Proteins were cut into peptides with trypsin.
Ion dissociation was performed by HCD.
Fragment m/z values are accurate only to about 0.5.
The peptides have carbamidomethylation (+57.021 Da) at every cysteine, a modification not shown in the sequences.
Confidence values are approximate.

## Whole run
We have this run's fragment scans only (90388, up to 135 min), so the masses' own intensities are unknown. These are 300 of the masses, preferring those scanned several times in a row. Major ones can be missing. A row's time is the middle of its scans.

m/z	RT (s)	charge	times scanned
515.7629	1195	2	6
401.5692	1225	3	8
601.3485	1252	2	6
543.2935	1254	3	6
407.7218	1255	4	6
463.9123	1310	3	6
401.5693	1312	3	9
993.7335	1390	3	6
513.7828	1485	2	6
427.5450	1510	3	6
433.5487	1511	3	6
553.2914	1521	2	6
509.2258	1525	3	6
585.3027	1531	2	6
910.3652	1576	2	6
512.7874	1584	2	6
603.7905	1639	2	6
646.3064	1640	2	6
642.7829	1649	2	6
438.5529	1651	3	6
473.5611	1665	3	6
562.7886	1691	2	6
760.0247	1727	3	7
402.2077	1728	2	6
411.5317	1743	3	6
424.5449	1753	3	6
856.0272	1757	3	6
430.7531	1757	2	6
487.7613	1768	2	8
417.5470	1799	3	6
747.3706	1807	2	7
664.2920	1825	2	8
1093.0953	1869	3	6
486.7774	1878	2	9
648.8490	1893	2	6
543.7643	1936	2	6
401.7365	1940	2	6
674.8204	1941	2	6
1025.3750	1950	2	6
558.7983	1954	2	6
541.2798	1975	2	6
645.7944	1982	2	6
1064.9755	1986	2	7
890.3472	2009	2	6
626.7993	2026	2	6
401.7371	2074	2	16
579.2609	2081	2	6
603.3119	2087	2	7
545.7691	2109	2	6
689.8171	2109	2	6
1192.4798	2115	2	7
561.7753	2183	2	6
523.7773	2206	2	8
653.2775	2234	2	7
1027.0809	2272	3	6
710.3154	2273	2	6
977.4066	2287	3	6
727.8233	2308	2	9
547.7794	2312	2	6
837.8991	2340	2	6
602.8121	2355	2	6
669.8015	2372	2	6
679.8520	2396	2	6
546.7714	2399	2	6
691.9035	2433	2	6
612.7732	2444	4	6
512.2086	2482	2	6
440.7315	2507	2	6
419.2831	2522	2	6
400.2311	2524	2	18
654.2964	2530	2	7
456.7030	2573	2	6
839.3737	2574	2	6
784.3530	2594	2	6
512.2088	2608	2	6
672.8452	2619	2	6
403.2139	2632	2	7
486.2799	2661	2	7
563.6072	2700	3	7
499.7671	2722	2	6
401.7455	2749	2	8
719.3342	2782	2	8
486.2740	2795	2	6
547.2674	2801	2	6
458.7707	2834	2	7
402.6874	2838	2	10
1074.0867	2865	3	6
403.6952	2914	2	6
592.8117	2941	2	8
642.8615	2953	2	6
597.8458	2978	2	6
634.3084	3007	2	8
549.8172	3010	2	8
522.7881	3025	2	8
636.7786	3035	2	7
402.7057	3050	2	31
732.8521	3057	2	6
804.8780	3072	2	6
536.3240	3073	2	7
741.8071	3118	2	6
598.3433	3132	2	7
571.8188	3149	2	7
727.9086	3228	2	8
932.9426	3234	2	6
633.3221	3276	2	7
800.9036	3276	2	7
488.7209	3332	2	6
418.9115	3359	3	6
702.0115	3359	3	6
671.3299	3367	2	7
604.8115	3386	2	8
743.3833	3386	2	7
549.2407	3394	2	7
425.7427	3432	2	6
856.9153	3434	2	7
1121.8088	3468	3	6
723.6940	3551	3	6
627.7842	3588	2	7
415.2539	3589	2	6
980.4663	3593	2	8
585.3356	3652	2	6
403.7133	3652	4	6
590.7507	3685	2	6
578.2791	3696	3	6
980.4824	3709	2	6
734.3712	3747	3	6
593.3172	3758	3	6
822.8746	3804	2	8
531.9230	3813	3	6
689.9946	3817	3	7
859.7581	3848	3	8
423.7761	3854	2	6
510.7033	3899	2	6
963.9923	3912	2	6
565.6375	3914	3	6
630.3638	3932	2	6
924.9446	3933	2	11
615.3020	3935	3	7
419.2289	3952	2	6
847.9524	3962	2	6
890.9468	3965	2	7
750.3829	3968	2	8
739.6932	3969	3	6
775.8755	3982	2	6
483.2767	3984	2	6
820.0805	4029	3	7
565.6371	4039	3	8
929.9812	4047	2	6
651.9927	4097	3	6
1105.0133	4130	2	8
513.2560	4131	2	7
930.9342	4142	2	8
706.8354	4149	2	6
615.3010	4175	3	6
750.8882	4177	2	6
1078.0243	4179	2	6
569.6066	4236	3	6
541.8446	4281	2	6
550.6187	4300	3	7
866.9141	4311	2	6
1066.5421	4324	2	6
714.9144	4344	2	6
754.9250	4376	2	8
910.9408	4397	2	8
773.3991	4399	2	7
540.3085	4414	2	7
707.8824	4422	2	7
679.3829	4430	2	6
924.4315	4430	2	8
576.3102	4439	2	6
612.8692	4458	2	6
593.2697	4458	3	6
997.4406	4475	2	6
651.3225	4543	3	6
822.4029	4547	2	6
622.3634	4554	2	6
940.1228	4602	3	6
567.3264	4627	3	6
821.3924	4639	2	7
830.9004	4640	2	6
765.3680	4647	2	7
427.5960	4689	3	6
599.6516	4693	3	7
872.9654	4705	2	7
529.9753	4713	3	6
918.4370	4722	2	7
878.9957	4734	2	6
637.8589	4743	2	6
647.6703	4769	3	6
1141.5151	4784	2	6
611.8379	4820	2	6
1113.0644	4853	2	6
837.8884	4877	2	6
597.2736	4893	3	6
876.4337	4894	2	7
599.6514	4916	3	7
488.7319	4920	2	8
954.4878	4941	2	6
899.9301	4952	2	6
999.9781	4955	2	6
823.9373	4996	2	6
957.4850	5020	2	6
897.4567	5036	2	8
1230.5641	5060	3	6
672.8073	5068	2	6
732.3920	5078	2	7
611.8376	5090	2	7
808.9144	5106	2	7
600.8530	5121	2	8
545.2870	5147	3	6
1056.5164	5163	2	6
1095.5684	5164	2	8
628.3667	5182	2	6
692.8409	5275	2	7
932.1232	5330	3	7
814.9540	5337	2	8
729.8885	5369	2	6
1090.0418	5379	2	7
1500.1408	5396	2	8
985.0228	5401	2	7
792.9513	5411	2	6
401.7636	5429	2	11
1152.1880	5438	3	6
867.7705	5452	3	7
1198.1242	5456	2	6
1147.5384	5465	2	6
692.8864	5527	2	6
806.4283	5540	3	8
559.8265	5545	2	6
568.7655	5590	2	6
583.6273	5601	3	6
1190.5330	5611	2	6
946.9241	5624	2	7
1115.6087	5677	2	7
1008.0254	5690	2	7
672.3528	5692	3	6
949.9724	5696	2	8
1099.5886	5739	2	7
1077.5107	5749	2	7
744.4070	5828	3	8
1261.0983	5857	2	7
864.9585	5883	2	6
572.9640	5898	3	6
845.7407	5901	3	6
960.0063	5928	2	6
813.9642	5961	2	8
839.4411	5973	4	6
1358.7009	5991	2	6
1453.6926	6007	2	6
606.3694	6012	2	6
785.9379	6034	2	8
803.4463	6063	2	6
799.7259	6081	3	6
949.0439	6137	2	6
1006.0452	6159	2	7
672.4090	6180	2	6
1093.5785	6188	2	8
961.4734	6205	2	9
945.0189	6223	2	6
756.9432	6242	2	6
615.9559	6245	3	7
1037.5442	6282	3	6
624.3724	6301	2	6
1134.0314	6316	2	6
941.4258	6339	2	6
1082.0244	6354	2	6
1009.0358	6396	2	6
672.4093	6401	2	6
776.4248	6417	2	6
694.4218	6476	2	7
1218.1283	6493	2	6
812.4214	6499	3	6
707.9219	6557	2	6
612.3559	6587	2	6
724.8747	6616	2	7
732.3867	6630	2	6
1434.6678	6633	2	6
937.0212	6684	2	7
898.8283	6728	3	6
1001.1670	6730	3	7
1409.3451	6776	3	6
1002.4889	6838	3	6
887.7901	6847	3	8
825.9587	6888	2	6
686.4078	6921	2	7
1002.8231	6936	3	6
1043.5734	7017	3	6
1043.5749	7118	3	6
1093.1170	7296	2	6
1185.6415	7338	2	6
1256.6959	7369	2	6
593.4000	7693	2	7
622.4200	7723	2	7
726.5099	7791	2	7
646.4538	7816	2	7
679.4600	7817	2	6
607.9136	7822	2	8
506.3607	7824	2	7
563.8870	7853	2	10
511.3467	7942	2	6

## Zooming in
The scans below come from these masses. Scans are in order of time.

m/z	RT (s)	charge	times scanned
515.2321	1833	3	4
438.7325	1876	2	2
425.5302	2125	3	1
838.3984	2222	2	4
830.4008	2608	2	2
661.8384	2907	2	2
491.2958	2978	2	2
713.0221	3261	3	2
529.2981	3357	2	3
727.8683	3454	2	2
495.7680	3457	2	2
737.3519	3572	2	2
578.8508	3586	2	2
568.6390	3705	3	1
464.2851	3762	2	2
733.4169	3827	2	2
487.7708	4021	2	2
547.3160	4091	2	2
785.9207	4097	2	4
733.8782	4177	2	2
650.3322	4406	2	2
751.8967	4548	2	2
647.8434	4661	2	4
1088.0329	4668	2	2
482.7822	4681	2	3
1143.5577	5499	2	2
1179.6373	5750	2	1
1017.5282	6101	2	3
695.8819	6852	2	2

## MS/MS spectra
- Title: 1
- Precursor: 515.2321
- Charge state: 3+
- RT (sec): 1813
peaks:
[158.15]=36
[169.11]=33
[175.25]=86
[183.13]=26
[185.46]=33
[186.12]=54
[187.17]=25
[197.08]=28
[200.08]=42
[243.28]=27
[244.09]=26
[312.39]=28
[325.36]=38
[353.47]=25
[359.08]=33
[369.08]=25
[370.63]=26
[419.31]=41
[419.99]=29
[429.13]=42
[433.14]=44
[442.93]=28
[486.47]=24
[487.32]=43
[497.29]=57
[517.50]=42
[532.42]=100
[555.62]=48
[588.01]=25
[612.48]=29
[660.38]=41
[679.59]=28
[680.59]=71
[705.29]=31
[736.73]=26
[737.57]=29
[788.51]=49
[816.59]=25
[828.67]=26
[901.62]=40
What it could be:
- ANALHNDEM(+15.99)LEDR, 99%
What each peak is: a2 = 158.15, y1 = 175.25, b2 = 186.12, b7++ = 369.08, y3 = 419.31, b8++ = 433.14, y4 = 532.42, y9++ = 588.01, y5 = 679.59, y12++ or b7 = 736.73

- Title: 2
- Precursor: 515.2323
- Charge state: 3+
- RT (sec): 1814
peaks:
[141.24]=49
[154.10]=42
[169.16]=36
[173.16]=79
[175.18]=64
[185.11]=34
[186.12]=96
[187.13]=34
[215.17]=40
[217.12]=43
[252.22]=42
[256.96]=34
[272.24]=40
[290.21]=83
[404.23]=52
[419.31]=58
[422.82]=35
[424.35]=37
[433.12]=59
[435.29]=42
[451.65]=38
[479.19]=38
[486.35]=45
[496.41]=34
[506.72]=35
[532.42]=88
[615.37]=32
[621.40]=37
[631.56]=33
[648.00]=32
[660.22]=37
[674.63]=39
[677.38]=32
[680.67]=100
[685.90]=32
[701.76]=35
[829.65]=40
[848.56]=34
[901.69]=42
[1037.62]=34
Same precursor as scan 1 and at about the same time. The peaks in common include scan 1's b2, b8++, y1, y3 and y4.
What it could be:
- ANALHNDEM(+15.99)LEDR, 99%
What each peak is: y1 = 175.18, b2 = 186.12, y2 = 290.21, y3 = 419.31, b8++ = 433.12, b9++ = 506.72, y4 = 532.42, b6 = 621.40, y8 = 1037.62

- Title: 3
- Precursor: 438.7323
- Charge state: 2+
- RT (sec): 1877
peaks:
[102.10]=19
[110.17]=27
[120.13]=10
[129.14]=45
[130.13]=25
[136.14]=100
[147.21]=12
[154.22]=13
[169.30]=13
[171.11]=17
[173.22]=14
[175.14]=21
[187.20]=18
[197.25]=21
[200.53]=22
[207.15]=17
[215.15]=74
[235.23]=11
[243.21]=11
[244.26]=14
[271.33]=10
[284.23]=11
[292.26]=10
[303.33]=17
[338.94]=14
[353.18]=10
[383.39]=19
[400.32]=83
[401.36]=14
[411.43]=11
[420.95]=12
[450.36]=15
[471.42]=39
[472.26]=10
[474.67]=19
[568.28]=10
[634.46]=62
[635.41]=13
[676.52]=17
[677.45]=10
What it could be:
- EIYAPAGR, 99%
What each peak is: a1 = 102.10, immonium Y = 136.14, y1 = 175.14, a2 = 215.15, b2 = 243.21, y3 = 303.33, y4 = 400.32, y4 M+1 = 401.36, y5 = 471.42, y5 M+1 = 472.26, y6 = 634.46, y6 M+1 = 635.41

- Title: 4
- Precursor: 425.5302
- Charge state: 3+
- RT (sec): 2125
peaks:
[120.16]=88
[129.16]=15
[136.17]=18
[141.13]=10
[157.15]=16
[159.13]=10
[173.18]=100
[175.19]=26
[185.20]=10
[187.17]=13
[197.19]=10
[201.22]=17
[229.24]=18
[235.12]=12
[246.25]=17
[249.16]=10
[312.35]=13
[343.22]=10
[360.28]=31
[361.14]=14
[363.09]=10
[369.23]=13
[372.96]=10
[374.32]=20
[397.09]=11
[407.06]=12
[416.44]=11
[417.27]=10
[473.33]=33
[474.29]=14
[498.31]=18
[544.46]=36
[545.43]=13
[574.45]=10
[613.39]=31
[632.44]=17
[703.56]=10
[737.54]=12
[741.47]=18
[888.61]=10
What it could be:
- SIADFQDEHGR, 99%
What each peak is: immonium F = 120.16, y1-H2O = 157.15, a2 = 173.18, y1 = 175.19, b2 = 201.22, y3 = 369.23, y4 = 498.31, y5 = 613.39, y6 = 741.47, y7 = 888.61

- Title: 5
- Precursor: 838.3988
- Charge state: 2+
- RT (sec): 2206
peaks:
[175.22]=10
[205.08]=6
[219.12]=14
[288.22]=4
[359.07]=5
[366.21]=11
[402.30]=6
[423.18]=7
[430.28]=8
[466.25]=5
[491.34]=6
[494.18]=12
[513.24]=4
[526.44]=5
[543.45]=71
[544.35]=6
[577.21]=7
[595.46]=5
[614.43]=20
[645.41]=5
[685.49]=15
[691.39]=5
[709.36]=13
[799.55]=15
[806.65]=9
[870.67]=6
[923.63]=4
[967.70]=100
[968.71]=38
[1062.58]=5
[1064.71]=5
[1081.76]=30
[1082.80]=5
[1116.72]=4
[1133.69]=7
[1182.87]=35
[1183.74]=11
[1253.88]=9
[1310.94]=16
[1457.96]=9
What it could be:
- AM(+15.99)M(+15.99)GATNPANAAPGTIR, 99%
What each peak is: y1 = 175.22, b2 = 219.12, y2 = 288.22, b3 = 366.21, b4 = 423.18, a5 = 466.25, b5 = 494.18, y5-NH3 = 526.44, y5 = 543.45, y5 M+1 = 544.35, b6-H2O = 577.21, b6 = 595.46, y6 = 614.43, y7 = 685.49, b7-H2O = 691.39, b7 = 709.36, y8 = 799.55, b8 = 806.65, y9 = 870.67, y10 = 967.70, y10 M+1 = 968.71, b11 = 1062.58, y11-NH3 = 1064.71, y11 = 1081.76, y11 M+1 = 1082.80, b12-NH3 = 1116.72, b12 = 1133.69, y12 = 1182.87, y12 M+1 = 1183.74, y13 = 1253.88, y14 = 1310.94, y15 = 1457.96

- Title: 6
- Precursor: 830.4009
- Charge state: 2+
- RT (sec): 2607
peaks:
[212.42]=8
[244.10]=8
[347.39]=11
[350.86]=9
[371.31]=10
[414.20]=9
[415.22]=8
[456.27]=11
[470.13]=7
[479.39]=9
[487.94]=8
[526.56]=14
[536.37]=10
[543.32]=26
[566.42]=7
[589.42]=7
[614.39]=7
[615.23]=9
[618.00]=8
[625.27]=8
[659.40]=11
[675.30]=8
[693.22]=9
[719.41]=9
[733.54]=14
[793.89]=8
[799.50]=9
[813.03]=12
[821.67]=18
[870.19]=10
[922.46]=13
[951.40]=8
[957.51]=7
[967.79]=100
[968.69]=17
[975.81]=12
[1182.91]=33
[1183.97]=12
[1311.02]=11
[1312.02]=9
Against scan 5, the neutral mass is about 16.00 Da lighter. Recurring here: scan 5's y5, y6, y8, y10, y12 and y14.
What it could be:
- AMM(+15.99)GATNPANAAPGTIR, 65%
- AM(+15.99)MGATNPANAAPGTIR, 35%
What each peak is under the best match: y5-NH3 = 526.56, y5 = 543.32, y6 = 614.39, b7-H2O = 675.30, y8 = 799.50, p-H2O++ = 821.67, b10-H2O = 957.51, y10 = 967.79, y10 M+1 = 968.69, b10 = 975.81, y12 = 1182.91, y12 M+1 = 1183.97, y14 = 1311.02, y14 M+1 = 1312.02

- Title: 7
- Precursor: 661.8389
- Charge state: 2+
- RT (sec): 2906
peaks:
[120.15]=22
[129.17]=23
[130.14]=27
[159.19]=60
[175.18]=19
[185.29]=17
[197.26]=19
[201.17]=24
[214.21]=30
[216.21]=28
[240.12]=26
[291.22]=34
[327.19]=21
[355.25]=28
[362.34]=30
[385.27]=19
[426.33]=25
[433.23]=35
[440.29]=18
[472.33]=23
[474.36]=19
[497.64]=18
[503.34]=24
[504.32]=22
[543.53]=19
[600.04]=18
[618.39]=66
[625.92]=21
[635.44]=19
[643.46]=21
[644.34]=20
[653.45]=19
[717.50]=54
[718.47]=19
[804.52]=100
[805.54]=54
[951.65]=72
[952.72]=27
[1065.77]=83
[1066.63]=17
What it could be:
- GTVNFSVNAAAGSK, 99%
What each peak is: immonium F = 120.15, y1-H2O = 129.17, y1-NH3 = 130.14, b2 = 159.19, y2-H2O = 216.21, y3 = 291.22, b4-NH3 = 355.25, y4 = 362.34, y5 = 433.23, y7 = 618.39, y8 = 717.50, y8 M+1 = 718.47, y9 = 804.52, y9 M+1 = 805.54, y10 = 951.65, y10 M+1 = 952.72, y11 = 1065.77, y11 M+1 = 1066.63

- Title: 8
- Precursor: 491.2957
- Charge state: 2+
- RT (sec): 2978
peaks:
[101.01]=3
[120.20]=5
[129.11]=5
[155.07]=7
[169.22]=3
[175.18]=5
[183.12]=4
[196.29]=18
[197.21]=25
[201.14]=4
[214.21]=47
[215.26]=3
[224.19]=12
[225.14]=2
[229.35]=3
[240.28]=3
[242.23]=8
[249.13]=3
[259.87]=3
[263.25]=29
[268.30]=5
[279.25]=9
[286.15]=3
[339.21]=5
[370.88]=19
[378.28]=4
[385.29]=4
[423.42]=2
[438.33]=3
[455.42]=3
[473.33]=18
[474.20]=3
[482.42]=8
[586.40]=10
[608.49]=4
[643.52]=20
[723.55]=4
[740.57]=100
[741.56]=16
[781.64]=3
What it could be:
- QLPGLAVQR, 99%
What each peak is: y1 = 175.18, a2 = 214.21, b2-H2O = 224.19, b2 = 242.23, y2-NH3 = 286.15, b3 = 339.21, y7++ = 370.88, b4-H2O = 378.28, y3-NH3 = 385.29, y4 = 473.33, y4 M+1 = 474.20, p-H2O++ = 482.42, y5 = 586.40, y6 = 643.52, y7-NH3 = 723.55, y7 = 740.57, y7 M+1 = 741.56

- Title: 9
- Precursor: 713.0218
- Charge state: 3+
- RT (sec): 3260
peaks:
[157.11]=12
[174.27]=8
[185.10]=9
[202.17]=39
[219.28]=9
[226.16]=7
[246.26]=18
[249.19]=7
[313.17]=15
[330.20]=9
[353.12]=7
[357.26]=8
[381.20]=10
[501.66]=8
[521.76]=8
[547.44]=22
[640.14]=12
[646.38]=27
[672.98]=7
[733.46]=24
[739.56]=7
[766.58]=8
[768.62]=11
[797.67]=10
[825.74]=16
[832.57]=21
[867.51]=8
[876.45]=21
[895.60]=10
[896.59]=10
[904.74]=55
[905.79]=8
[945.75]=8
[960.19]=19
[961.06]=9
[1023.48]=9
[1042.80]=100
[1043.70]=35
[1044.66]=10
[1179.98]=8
What it could be:
- SNQGTNLDQHPIVSVGDEVK, 99%
What each peak is: a2 = 174.27, b2-NH3 = 185.10, b2 = 202.17, y2 = 246.26, b3-NH3 = 313.17, b3 = 330.20, y3-H2O = 357.26, y10++ = 521.76, y5 = 547.44, y6 = 646.38, y7 = 733.46, y14++ = 768.62, y15++ = 825.74, y8 = 832.57, y17-H2O++ = 895.60, y17++ = 904.74, y9 = 945.75, y10 = 1042.80, y10 M+1 = 1043.70

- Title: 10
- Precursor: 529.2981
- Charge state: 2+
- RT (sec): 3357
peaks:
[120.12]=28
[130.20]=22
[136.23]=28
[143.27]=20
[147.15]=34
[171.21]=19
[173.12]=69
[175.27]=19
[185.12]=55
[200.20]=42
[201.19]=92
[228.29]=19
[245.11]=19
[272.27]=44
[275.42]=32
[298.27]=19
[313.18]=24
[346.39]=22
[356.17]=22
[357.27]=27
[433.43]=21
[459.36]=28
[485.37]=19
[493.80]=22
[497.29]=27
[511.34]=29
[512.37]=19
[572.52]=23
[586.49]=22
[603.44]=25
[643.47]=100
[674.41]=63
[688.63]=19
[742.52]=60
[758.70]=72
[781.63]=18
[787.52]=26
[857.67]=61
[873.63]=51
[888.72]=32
What it could be:
- AEVDALLAQK, 99%
What each peak is: y1-NH3 = 130.20, y1 = 147.15, a2 = 173.12, b2 = 201.19, a3 = 272.27, y2 = 275.42, y3 = 346.39, y4 = 459.36, y9++ = 493.80, y5 = 572.52, y6 = 643.47, y7 = 758.70, y8 = 857.67

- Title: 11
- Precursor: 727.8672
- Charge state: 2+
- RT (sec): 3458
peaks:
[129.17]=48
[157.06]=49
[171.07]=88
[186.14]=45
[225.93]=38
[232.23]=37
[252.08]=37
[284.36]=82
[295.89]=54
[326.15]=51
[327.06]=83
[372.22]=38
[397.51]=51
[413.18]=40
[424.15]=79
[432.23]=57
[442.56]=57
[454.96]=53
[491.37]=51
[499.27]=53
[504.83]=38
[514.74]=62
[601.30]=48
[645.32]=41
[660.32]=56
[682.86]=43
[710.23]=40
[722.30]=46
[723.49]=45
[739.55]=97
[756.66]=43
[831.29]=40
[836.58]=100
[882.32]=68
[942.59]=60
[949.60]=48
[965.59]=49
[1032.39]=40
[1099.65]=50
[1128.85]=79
What it could be:
- VVQYELEQAGYR, 65%
What each peak is: a2 = 171.07, y6 = 723.49, y7 = 836.58, y8 = 965.59, y9 = 1128.85

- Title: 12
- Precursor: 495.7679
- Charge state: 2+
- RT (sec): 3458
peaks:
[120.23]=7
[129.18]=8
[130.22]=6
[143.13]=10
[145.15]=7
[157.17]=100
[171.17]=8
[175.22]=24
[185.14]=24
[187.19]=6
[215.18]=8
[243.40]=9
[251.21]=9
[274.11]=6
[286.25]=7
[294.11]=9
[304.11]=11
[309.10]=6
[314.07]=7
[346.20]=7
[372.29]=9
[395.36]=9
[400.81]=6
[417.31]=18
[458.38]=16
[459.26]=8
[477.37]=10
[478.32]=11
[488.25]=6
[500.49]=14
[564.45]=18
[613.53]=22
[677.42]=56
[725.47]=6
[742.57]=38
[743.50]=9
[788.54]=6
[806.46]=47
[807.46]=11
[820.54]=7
What it could be:
- ALELM(+15.99)IER, 99%
What each peak is: a2 or y1-H2O = 157.17, y1 = 175.22, b2 = 185.14, y2 = 304.11, y3 = 417.31, y4 = 564.45, y5 = 677.42, y6 = 806.46, y6 M+1 = 807.46

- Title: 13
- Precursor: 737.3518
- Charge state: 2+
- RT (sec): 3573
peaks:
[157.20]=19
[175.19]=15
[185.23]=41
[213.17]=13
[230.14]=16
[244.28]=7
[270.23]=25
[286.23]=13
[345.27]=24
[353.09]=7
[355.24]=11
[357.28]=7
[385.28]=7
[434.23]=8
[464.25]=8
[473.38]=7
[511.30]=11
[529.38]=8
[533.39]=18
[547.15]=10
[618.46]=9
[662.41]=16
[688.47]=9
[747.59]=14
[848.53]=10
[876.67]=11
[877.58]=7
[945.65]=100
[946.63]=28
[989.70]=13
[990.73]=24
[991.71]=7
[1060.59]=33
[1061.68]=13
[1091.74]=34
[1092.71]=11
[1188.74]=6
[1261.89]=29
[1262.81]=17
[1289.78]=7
What it could be:
- ALTQDPWEGATER, 99%
What each peak is: a2 or y1-H2O = 157.20, y1 = 175.19, b2 = 185.23, b3 = 286.23, y8-H2O++ = 464.25, y8++ = 473.38, b5-H2O = 511.30, b5 = 529.38, y5 = 533.39, y6 = 662.41, y7 = 848.53, y8 = 945.65, y8 M+1 = 946.63, y9 = 1060.59, y9 M+1 = 1061.68, y10 = 1188.74, y11 = 1289.78

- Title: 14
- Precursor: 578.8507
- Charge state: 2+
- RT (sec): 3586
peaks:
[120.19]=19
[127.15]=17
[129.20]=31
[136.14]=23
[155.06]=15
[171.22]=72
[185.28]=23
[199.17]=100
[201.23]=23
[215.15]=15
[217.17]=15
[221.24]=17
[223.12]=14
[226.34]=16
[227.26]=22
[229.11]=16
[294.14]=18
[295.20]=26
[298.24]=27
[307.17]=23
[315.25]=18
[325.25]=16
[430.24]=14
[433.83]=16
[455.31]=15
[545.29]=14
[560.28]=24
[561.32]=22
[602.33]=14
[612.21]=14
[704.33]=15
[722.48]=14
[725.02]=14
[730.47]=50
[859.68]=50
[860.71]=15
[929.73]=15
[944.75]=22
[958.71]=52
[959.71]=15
What it could be:
- VVVEGVNVITK, 60%
What each peak is: y1-H2O = 129.20, a2 = 171.22, b2 = 199.17, b3 = 298.24, y8++ = 430.24, y7 = 730.47, y8 = 859.68, y8 M+1 = 860.71, y9 = 958.71, y9 M+1 = 959.71

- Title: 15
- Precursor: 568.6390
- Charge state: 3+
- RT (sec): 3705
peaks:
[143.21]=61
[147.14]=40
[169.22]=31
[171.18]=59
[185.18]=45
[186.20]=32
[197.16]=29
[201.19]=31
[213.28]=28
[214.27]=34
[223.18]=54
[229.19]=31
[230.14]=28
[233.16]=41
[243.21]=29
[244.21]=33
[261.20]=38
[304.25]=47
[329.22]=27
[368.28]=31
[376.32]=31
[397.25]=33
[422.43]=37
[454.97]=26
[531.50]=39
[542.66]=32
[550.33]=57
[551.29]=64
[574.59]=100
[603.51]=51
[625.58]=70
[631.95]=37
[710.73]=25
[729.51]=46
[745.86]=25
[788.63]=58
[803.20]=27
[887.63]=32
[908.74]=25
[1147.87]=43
What it could be:
- VNDLDPYVGKPLM(+15.99)VK, 99%
What each peak is: y1 = 147.14, b2-NH3 or y3++ = 197.16, b2 = 214.27, b3 = 329.22, b10++ = 551.29, y10++ = 574.59, y5 = 603.51, y11++ = 631.95, y13++ = 745.86, y7 = 788.63, y14++ = 803.20, y8 = 887.63, y10 = 1147.87

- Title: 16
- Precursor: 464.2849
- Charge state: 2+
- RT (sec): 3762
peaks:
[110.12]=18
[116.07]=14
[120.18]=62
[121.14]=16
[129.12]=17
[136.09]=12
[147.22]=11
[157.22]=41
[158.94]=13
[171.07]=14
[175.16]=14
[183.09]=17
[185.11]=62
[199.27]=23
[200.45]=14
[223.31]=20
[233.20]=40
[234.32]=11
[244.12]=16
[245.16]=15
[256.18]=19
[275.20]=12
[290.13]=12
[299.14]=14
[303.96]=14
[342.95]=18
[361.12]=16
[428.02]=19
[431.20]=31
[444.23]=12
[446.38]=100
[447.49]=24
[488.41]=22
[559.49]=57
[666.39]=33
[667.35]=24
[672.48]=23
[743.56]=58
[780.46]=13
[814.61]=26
What it could be:
- LAALAELAR, 99%
What each peak is: a2 or y1-H2O = 157.22, y1 = 175.16, b2 = 185.11, b3 = 256.18, y4 = 488.41, y5 = 559.49, y6 = 672.48, y7 = 743.56, y8 = 814.61

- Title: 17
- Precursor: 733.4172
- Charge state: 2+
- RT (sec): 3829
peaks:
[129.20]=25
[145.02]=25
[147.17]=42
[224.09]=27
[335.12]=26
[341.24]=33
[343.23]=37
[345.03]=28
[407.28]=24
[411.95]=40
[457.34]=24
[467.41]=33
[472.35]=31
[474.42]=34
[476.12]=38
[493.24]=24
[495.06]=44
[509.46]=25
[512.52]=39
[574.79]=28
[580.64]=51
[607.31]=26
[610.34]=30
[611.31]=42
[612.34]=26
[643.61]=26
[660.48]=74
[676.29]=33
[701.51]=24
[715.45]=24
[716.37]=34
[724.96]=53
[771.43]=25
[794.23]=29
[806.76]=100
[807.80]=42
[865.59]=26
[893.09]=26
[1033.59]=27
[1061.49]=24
What it could be:
- KPLAVTPVPSGEGTL, 90%
What each peak is: y5 = 476.12, b5 = 509.46, b6 = 610.34, y7 = 660.48, b8 = 806.76, b8 M+1 = 807.80

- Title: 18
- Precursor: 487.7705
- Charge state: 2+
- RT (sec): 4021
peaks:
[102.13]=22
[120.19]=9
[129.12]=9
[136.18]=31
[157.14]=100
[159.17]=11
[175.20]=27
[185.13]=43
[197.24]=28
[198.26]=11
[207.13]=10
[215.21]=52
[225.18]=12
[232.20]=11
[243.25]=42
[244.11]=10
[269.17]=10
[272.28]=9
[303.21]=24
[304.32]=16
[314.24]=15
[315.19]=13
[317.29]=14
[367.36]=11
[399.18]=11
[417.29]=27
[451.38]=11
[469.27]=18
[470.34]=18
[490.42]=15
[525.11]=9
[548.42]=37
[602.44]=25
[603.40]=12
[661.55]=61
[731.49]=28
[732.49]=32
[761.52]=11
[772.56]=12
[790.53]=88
Compared with scan 12, this peptide measures about 15.99 Da lighter. Shared peaks include that scan's b2, y1 and y3. Shifted by that mass: scan 12's y4 to 548.42, y5 to 661.55, y6 to 790.53.
What it could be:
- ALELMIER, 99%
What each peak is: a2 = 157.14, y1 = 175.20, b2 = 185.13, b3 = 314.24, y3 = 417.29, y4 = 548.42, y5 = 661.55, a7 or y6-H2O = 772.56, y6 = 790.53

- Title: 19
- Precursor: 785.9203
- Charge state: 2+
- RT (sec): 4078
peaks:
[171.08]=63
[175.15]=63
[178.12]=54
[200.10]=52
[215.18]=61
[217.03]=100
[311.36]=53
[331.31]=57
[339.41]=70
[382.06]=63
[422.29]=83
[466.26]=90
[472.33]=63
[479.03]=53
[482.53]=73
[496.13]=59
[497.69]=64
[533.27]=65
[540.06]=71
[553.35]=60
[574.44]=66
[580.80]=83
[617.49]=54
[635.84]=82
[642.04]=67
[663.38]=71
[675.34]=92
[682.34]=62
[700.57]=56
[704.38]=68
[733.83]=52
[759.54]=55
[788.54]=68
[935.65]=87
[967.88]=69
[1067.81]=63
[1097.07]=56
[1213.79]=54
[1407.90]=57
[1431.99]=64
What it could be:
- GENLGGLIITHYQR, 55%
- REGRPSEGETLIAR, 20%
What each peak is under the best match: y1 = 175.15, y3 = 466.26, y11++ = 635.84, y5 = 704.38

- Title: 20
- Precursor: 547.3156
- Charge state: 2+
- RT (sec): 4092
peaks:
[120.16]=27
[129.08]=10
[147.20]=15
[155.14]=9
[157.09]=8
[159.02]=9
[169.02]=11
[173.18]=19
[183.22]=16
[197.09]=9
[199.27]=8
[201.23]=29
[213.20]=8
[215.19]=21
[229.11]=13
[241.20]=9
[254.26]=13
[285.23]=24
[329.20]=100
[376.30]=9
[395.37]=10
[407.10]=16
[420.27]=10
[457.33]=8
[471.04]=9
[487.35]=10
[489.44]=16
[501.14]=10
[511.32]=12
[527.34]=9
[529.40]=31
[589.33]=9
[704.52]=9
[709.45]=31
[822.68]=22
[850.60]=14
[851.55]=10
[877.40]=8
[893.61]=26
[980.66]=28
What it could be:
- LSALSQVFTK, 99%
What each peak is: immonium F = 120.16, y1 = 147.20, a2 = 173.18, b2-H2O = 183.22, b2 = 201.23, b3-H2O = 254.26, y3 = 395.37, y6 = 709.45, y7 = 822.68, y8 = 893.61, y9 = 980.66

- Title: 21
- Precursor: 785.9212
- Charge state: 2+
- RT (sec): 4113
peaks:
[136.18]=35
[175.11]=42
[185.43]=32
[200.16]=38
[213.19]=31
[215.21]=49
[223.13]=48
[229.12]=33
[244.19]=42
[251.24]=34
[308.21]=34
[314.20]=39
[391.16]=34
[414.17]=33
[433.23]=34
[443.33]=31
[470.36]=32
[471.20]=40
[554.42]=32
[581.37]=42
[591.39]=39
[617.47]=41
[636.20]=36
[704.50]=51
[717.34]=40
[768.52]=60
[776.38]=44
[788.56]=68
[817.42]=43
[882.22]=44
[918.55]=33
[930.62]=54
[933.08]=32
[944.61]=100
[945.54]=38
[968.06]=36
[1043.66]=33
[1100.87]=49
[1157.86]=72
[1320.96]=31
What it could be:
- GENLGGLIITHYQR, 99%
What each peak is: immonium Y = 136.18, y1 = 175.11, b4 = 414.17, b5 = 471.20, y11++ = 636.20, y5 = 704.50, y6 = 817.42, y7 = 930.62, y8 = 1043.66, y9 = 1100.87, y10 = 1157.86

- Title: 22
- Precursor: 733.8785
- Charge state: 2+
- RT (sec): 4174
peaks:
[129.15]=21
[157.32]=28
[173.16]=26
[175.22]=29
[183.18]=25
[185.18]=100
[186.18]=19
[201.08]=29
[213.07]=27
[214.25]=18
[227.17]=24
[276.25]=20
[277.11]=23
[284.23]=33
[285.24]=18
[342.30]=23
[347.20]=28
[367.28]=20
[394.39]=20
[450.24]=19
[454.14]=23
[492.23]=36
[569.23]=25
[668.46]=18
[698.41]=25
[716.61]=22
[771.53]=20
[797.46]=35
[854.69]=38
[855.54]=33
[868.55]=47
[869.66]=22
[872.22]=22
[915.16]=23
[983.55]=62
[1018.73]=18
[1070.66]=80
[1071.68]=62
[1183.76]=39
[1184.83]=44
What it could be:
- IAVLSDAETATGYR, 99%
What each peak is: a2 = 157.32, y1 = 175.22, b2 = 185.18, b3 = 284.23, y9++ = 492.23, y6 = 668.46, a8 = 771.53, y7 = 797.46, y8 = 868.55, y8 M+1 = 869.66, y9 = 983.55, y10 = 1070.66, y10 M+1 = 1071.68, y11 = 1183.76

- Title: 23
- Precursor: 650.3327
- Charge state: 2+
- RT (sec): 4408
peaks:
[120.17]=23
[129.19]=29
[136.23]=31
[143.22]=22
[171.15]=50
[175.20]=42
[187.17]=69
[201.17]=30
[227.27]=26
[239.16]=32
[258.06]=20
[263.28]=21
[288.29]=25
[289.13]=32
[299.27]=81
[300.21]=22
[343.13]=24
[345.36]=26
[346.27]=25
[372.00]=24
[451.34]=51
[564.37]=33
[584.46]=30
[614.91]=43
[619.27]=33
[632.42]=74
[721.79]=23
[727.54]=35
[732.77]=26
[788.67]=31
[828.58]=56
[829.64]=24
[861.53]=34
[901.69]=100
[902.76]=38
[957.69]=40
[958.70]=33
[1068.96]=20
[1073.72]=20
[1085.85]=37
What it could be:
- DVQETYLYIR, 99%
What each peak is: immonium Y = 136.23, y1 = 175.20, a2 = 187.17, y2 = 288.29, b3 = 343.13, y3 = 451.34, y4 = 564.37, y5 = 727.54, y6 = 828.58, y6 M+1 = 829.64, y7 = 957.69, y8 = 1085.85

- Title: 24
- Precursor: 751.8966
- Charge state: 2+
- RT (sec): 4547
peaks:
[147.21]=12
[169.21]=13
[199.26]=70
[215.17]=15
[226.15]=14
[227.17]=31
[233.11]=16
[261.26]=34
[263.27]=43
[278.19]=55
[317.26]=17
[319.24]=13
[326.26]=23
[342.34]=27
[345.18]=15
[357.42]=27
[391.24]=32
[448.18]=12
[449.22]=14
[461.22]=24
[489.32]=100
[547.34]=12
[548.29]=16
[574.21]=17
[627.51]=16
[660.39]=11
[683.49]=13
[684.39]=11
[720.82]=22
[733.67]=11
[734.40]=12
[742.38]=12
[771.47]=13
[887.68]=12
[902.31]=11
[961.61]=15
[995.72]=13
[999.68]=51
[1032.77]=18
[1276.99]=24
What it could be:
- YNLIPEGINGDAVK, 99%
What each peak is: y1 = 147.21, b2-NH3 = 261.26, b2 = 278.19, y3 = 317.26, b3 = 391.24, y5 = 489.32, y10 = 999.68

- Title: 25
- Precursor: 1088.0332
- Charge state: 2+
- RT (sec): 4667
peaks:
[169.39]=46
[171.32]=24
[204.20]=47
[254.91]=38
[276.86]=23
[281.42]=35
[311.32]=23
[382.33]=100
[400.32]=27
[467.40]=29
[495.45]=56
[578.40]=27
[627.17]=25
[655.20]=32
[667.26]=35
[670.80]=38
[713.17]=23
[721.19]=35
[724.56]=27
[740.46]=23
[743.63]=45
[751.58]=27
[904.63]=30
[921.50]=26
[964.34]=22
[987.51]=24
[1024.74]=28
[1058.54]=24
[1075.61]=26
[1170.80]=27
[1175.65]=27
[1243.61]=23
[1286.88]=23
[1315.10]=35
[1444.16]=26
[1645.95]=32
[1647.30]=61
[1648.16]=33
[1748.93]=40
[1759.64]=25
What it could be:
- SGNGTITTESGVLSQAQYSFK, 90%
What each peak is: b5-NH3 = 400.32, y6 = 743.63, b11-H2O = 987.51, y10 = 1170.80, b14-H2O = 1286.88, y12 = 1315.10, y13 = 1444.16, y15 = 1645.95

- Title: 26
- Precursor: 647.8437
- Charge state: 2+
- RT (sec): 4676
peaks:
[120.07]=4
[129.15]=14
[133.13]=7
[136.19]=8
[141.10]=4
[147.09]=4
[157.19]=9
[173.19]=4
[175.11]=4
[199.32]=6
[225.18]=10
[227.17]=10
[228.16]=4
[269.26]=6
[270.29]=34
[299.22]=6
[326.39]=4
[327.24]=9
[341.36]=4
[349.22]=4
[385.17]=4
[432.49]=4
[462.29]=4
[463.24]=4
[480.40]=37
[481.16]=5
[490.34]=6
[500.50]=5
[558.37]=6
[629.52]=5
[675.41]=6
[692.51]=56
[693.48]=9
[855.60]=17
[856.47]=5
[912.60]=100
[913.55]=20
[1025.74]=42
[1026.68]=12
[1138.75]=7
What it could be:
- GVILGYPDGTFR, 99%
What each peak is: a2 = 129.15, immonium Y = 136.19, b2 = 157.19, b3 = 270.29, y4 = 480.40, y6-NH3 = 675.41, y6 = 692.51, y6 M+1 = 693.48, y7 = 855.60, y7 M+1 = 856.47, y8 = 912.60, y8 M+1 = 913.55, y9 = 1025.74, y9 M+1 = 1026.68, y10 = 1138.75

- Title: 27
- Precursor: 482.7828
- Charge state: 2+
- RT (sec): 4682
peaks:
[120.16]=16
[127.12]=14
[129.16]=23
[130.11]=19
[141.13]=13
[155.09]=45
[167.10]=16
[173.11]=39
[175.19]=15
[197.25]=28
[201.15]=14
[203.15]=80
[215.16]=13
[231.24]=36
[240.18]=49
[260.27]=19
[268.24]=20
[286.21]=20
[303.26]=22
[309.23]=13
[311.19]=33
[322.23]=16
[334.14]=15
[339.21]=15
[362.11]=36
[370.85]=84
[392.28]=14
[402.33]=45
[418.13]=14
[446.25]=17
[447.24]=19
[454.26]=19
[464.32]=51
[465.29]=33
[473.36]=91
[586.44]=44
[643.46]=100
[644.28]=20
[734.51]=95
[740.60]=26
Relative to scan 8, this peptide measures about 17.03 Da lighter. Recurring here: that scan's y1, y4, y5, y6, y7 and y7++. Shifted by that mass: scan 8's b3 to 322.23.
What it could be:
- (-17.03)-QLPGLAVQR, 99%
What each peak is: y1 = 175.19, a2 = 197.25, y2-NH3 = 286.21, y2 = 303.26, b3 = 322.23, y7++ = 370.85, y3 = 402.33, y4 = 473.36, y5 = 586.44, y6 = 643.46, y6 M+1 = 644.28, y7 = 740.60

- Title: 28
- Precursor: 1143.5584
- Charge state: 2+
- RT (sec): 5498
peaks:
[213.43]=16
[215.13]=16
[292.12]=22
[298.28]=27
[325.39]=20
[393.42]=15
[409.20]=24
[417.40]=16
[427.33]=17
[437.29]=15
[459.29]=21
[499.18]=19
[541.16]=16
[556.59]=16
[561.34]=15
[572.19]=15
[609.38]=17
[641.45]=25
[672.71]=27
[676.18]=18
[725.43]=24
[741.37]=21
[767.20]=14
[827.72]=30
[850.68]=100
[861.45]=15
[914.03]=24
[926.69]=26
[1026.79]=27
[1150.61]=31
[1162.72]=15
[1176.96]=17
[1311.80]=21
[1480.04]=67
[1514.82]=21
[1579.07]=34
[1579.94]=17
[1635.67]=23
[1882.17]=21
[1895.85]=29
What it could be:
- YQTTTIVNTDDAIPGSGMFVR, 90%
What each peak is: b2 = 292.12, b3 = 393.42, y5 = 609.38, y8 = 850.68, y14 = 1480.04, y15 = 1579.07, y15 M+1 = 1579.94

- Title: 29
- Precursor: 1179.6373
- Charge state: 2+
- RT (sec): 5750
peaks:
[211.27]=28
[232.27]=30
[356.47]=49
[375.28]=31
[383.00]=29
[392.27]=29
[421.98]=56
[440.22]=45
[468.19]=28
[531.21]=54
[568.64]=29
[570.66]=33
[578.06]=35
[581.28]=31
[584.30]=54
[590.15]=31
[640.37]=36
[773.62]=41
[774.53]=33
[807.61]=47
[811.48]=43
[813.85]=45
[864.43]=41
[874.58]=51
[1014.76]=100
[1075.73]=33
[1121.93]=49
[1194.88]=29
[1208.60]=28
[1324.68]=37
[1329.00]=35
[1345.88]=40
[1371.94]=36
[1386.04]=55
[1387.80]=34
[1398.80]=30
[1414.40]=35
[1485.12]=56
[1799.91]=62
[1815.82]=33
What it could be:
- APVTTGSLFVGTNVPGSTVIIN(+0.98)GR, 70%
What each peak is: y2 = 232.27, y7 = 773.62, b9 = 874.58, y10 = 1014.76, y13 = 1329.00, y14 = 1386.04, y15 = 1485.12

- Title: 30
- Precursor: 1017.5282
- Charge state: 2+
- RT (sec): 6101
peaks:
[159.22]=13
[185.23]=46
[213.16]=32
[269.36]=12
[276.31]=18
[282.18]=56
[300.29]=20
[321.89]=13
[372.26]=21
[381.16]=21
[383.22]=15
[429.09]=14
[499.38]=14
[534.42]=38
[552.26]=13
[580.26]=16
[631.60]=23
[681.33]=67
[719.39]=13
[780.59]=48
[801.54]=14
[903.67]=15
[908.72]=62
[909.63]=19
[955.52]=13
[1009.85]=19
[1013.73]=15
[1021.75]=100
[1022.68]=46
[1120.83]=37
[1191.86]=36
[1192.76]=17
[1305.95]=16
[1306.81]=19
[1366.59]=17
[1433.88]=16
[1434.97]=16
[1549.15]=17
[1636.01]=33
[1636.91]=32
What it could be:
- VISVSDQNAVIQVFEETR, 99%
What each peak is: a2 = 185.23, b2 = 213.16, y2 = 276.31, b3 = 300.29, y4 = 534.42, y5 = 681.33, y6 = 780.59, y7 = 908.72, y7 M+1 = 909.63, b10 = 1013.73, y8 = 1021.75, y8 M+1 = 1022.68, y9 = 1120.83, y10 = 1191.86, y10 M+1 = 1192.76, y11 = 1305.95, y12 = 1433.88, y12 M+1 = 1434.97, y13 = 1549.15, y14 = 1636.01, y14 M+1 = 1636.91

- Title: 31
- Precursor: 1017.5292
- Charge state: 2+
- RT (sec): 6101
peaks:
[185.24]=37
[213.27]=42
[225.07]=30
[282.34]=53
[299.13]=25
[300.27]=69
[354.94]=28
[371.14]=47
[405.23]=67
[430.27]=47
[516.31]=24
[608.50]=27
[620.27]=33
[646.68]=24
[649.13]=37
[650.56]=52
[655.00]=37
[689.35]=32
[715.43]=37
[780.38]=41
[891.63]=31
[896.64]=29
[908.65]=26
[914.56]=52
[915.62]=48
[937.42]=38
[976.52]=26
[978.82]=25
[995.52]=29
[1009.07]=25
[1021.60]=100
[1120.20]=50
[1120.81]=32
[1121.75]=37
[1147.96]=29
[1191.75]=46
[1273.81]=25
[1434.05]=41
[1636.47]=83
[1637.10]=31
Same precursor as scan 30 and at about the same time. The peaks in common include that scan's b2, b3, y6, y7, y8, y9 and y10.
What it could be:
- VISVSDQNAVIQVFEETR, 99%
What each peak is: a2 = 185.24, b2 = 213.27, b3-H2O = 282.34, b3 = 300.27, y3 = 405.23, y4-H2O = 516.31, y6 = 780.38, b9-H2O = 896.64, y7 = 908.65, b9 = 914.56, b10-H2O = 995.52, y8 = 1021.60, y9 = 1120.81, y10 = 1191.75

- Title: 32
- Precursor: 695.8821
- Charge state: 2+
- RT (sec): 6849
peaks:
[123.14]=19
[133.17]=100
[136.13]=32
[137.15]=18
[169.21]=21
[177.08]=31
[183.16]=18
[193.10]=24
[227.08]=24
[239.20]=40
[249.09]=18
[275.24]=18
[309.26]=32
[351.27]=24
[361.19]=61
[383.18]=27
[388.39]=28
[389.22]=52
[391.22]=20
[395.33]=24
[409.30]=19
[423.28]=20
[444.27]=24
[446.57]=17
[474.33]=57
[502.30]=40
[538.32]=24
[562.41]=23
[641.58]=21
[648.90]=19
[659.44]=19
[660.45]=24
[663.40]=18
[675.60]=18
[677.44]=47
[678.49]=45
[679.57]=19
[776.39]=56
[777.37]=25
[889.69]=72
What it could be:
- (-17.03)-QGGYILTLSSLAGK, 99%
What each peak is: immonium Y = 136.13, b2 = 169.21, y3 = 275.24, a4 = 361.19, y4 = 388.39, b4 = 389.22, a5 = 474.33, b5 = 502.30, y6 = 562.41, y7 = 675.60, y8 = 776.39, y8 M+1 = 777.37, y9 = 889.69

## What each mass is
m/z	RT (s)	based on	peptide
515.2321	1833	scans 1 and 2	ANALHNDEM(+15.99)LEDR
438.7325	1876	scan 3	EIYAPAGR
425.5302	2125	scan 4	SIADFQDEHGR
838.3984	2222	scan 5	AM(+15.99)M(+15.99)GATNPANAAPGTIR
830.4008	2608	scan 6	AMM(+15.99)GATNPANAAPGTIR (site uncertain)
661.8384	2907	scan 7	GTVNFSVNAAAGSK
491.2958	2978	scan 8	QLPGLAVQR
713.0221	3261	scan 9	SNQGTNLDQHPIVSVGDEVK
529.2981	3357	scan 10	AEVDALLAQK
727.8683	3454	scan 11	VVQYELEQAGYR (uncertain)
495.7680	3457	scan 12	ALELM(+15.99)IER
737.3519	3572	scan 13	ALTQDPWEGATER
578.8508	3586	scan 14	VVVEGVNVITK (uncertain)
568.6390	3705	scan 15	VNDLDPYVGKPLM(+15.99)VK
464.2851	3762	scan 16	LAALAELAR
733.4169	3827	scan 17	KPLAVTPVPSGEGTL
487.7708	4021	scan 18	ALELMIER
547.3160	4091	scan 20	LSALSQVFTK
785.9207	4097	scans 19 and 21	GENLGGLIITHYQR
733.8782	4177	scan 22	IAVLSDAETATGYR
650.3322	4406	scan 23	DVQETYLYIR
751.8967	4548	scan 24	YNLIPEGINGDAVK
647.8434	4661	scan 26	GVILGYPDGTFR
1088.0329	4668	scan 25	SGNGTITTESGVLSQAQYSFK
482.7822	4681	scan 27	(-17.03)-QLPGLAVQR
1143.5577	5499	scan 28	YQTTTIVNTDDAIPGSGMFVR
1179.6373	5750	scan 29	APVTTGSLFVGTNVPGSTVIIN(+0.98)GR (uncertain)
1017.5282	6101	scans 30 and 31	VISVSDQNAVIQVFEETR
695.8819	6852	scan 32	(-17.03)-QGGYILTLSSLAGK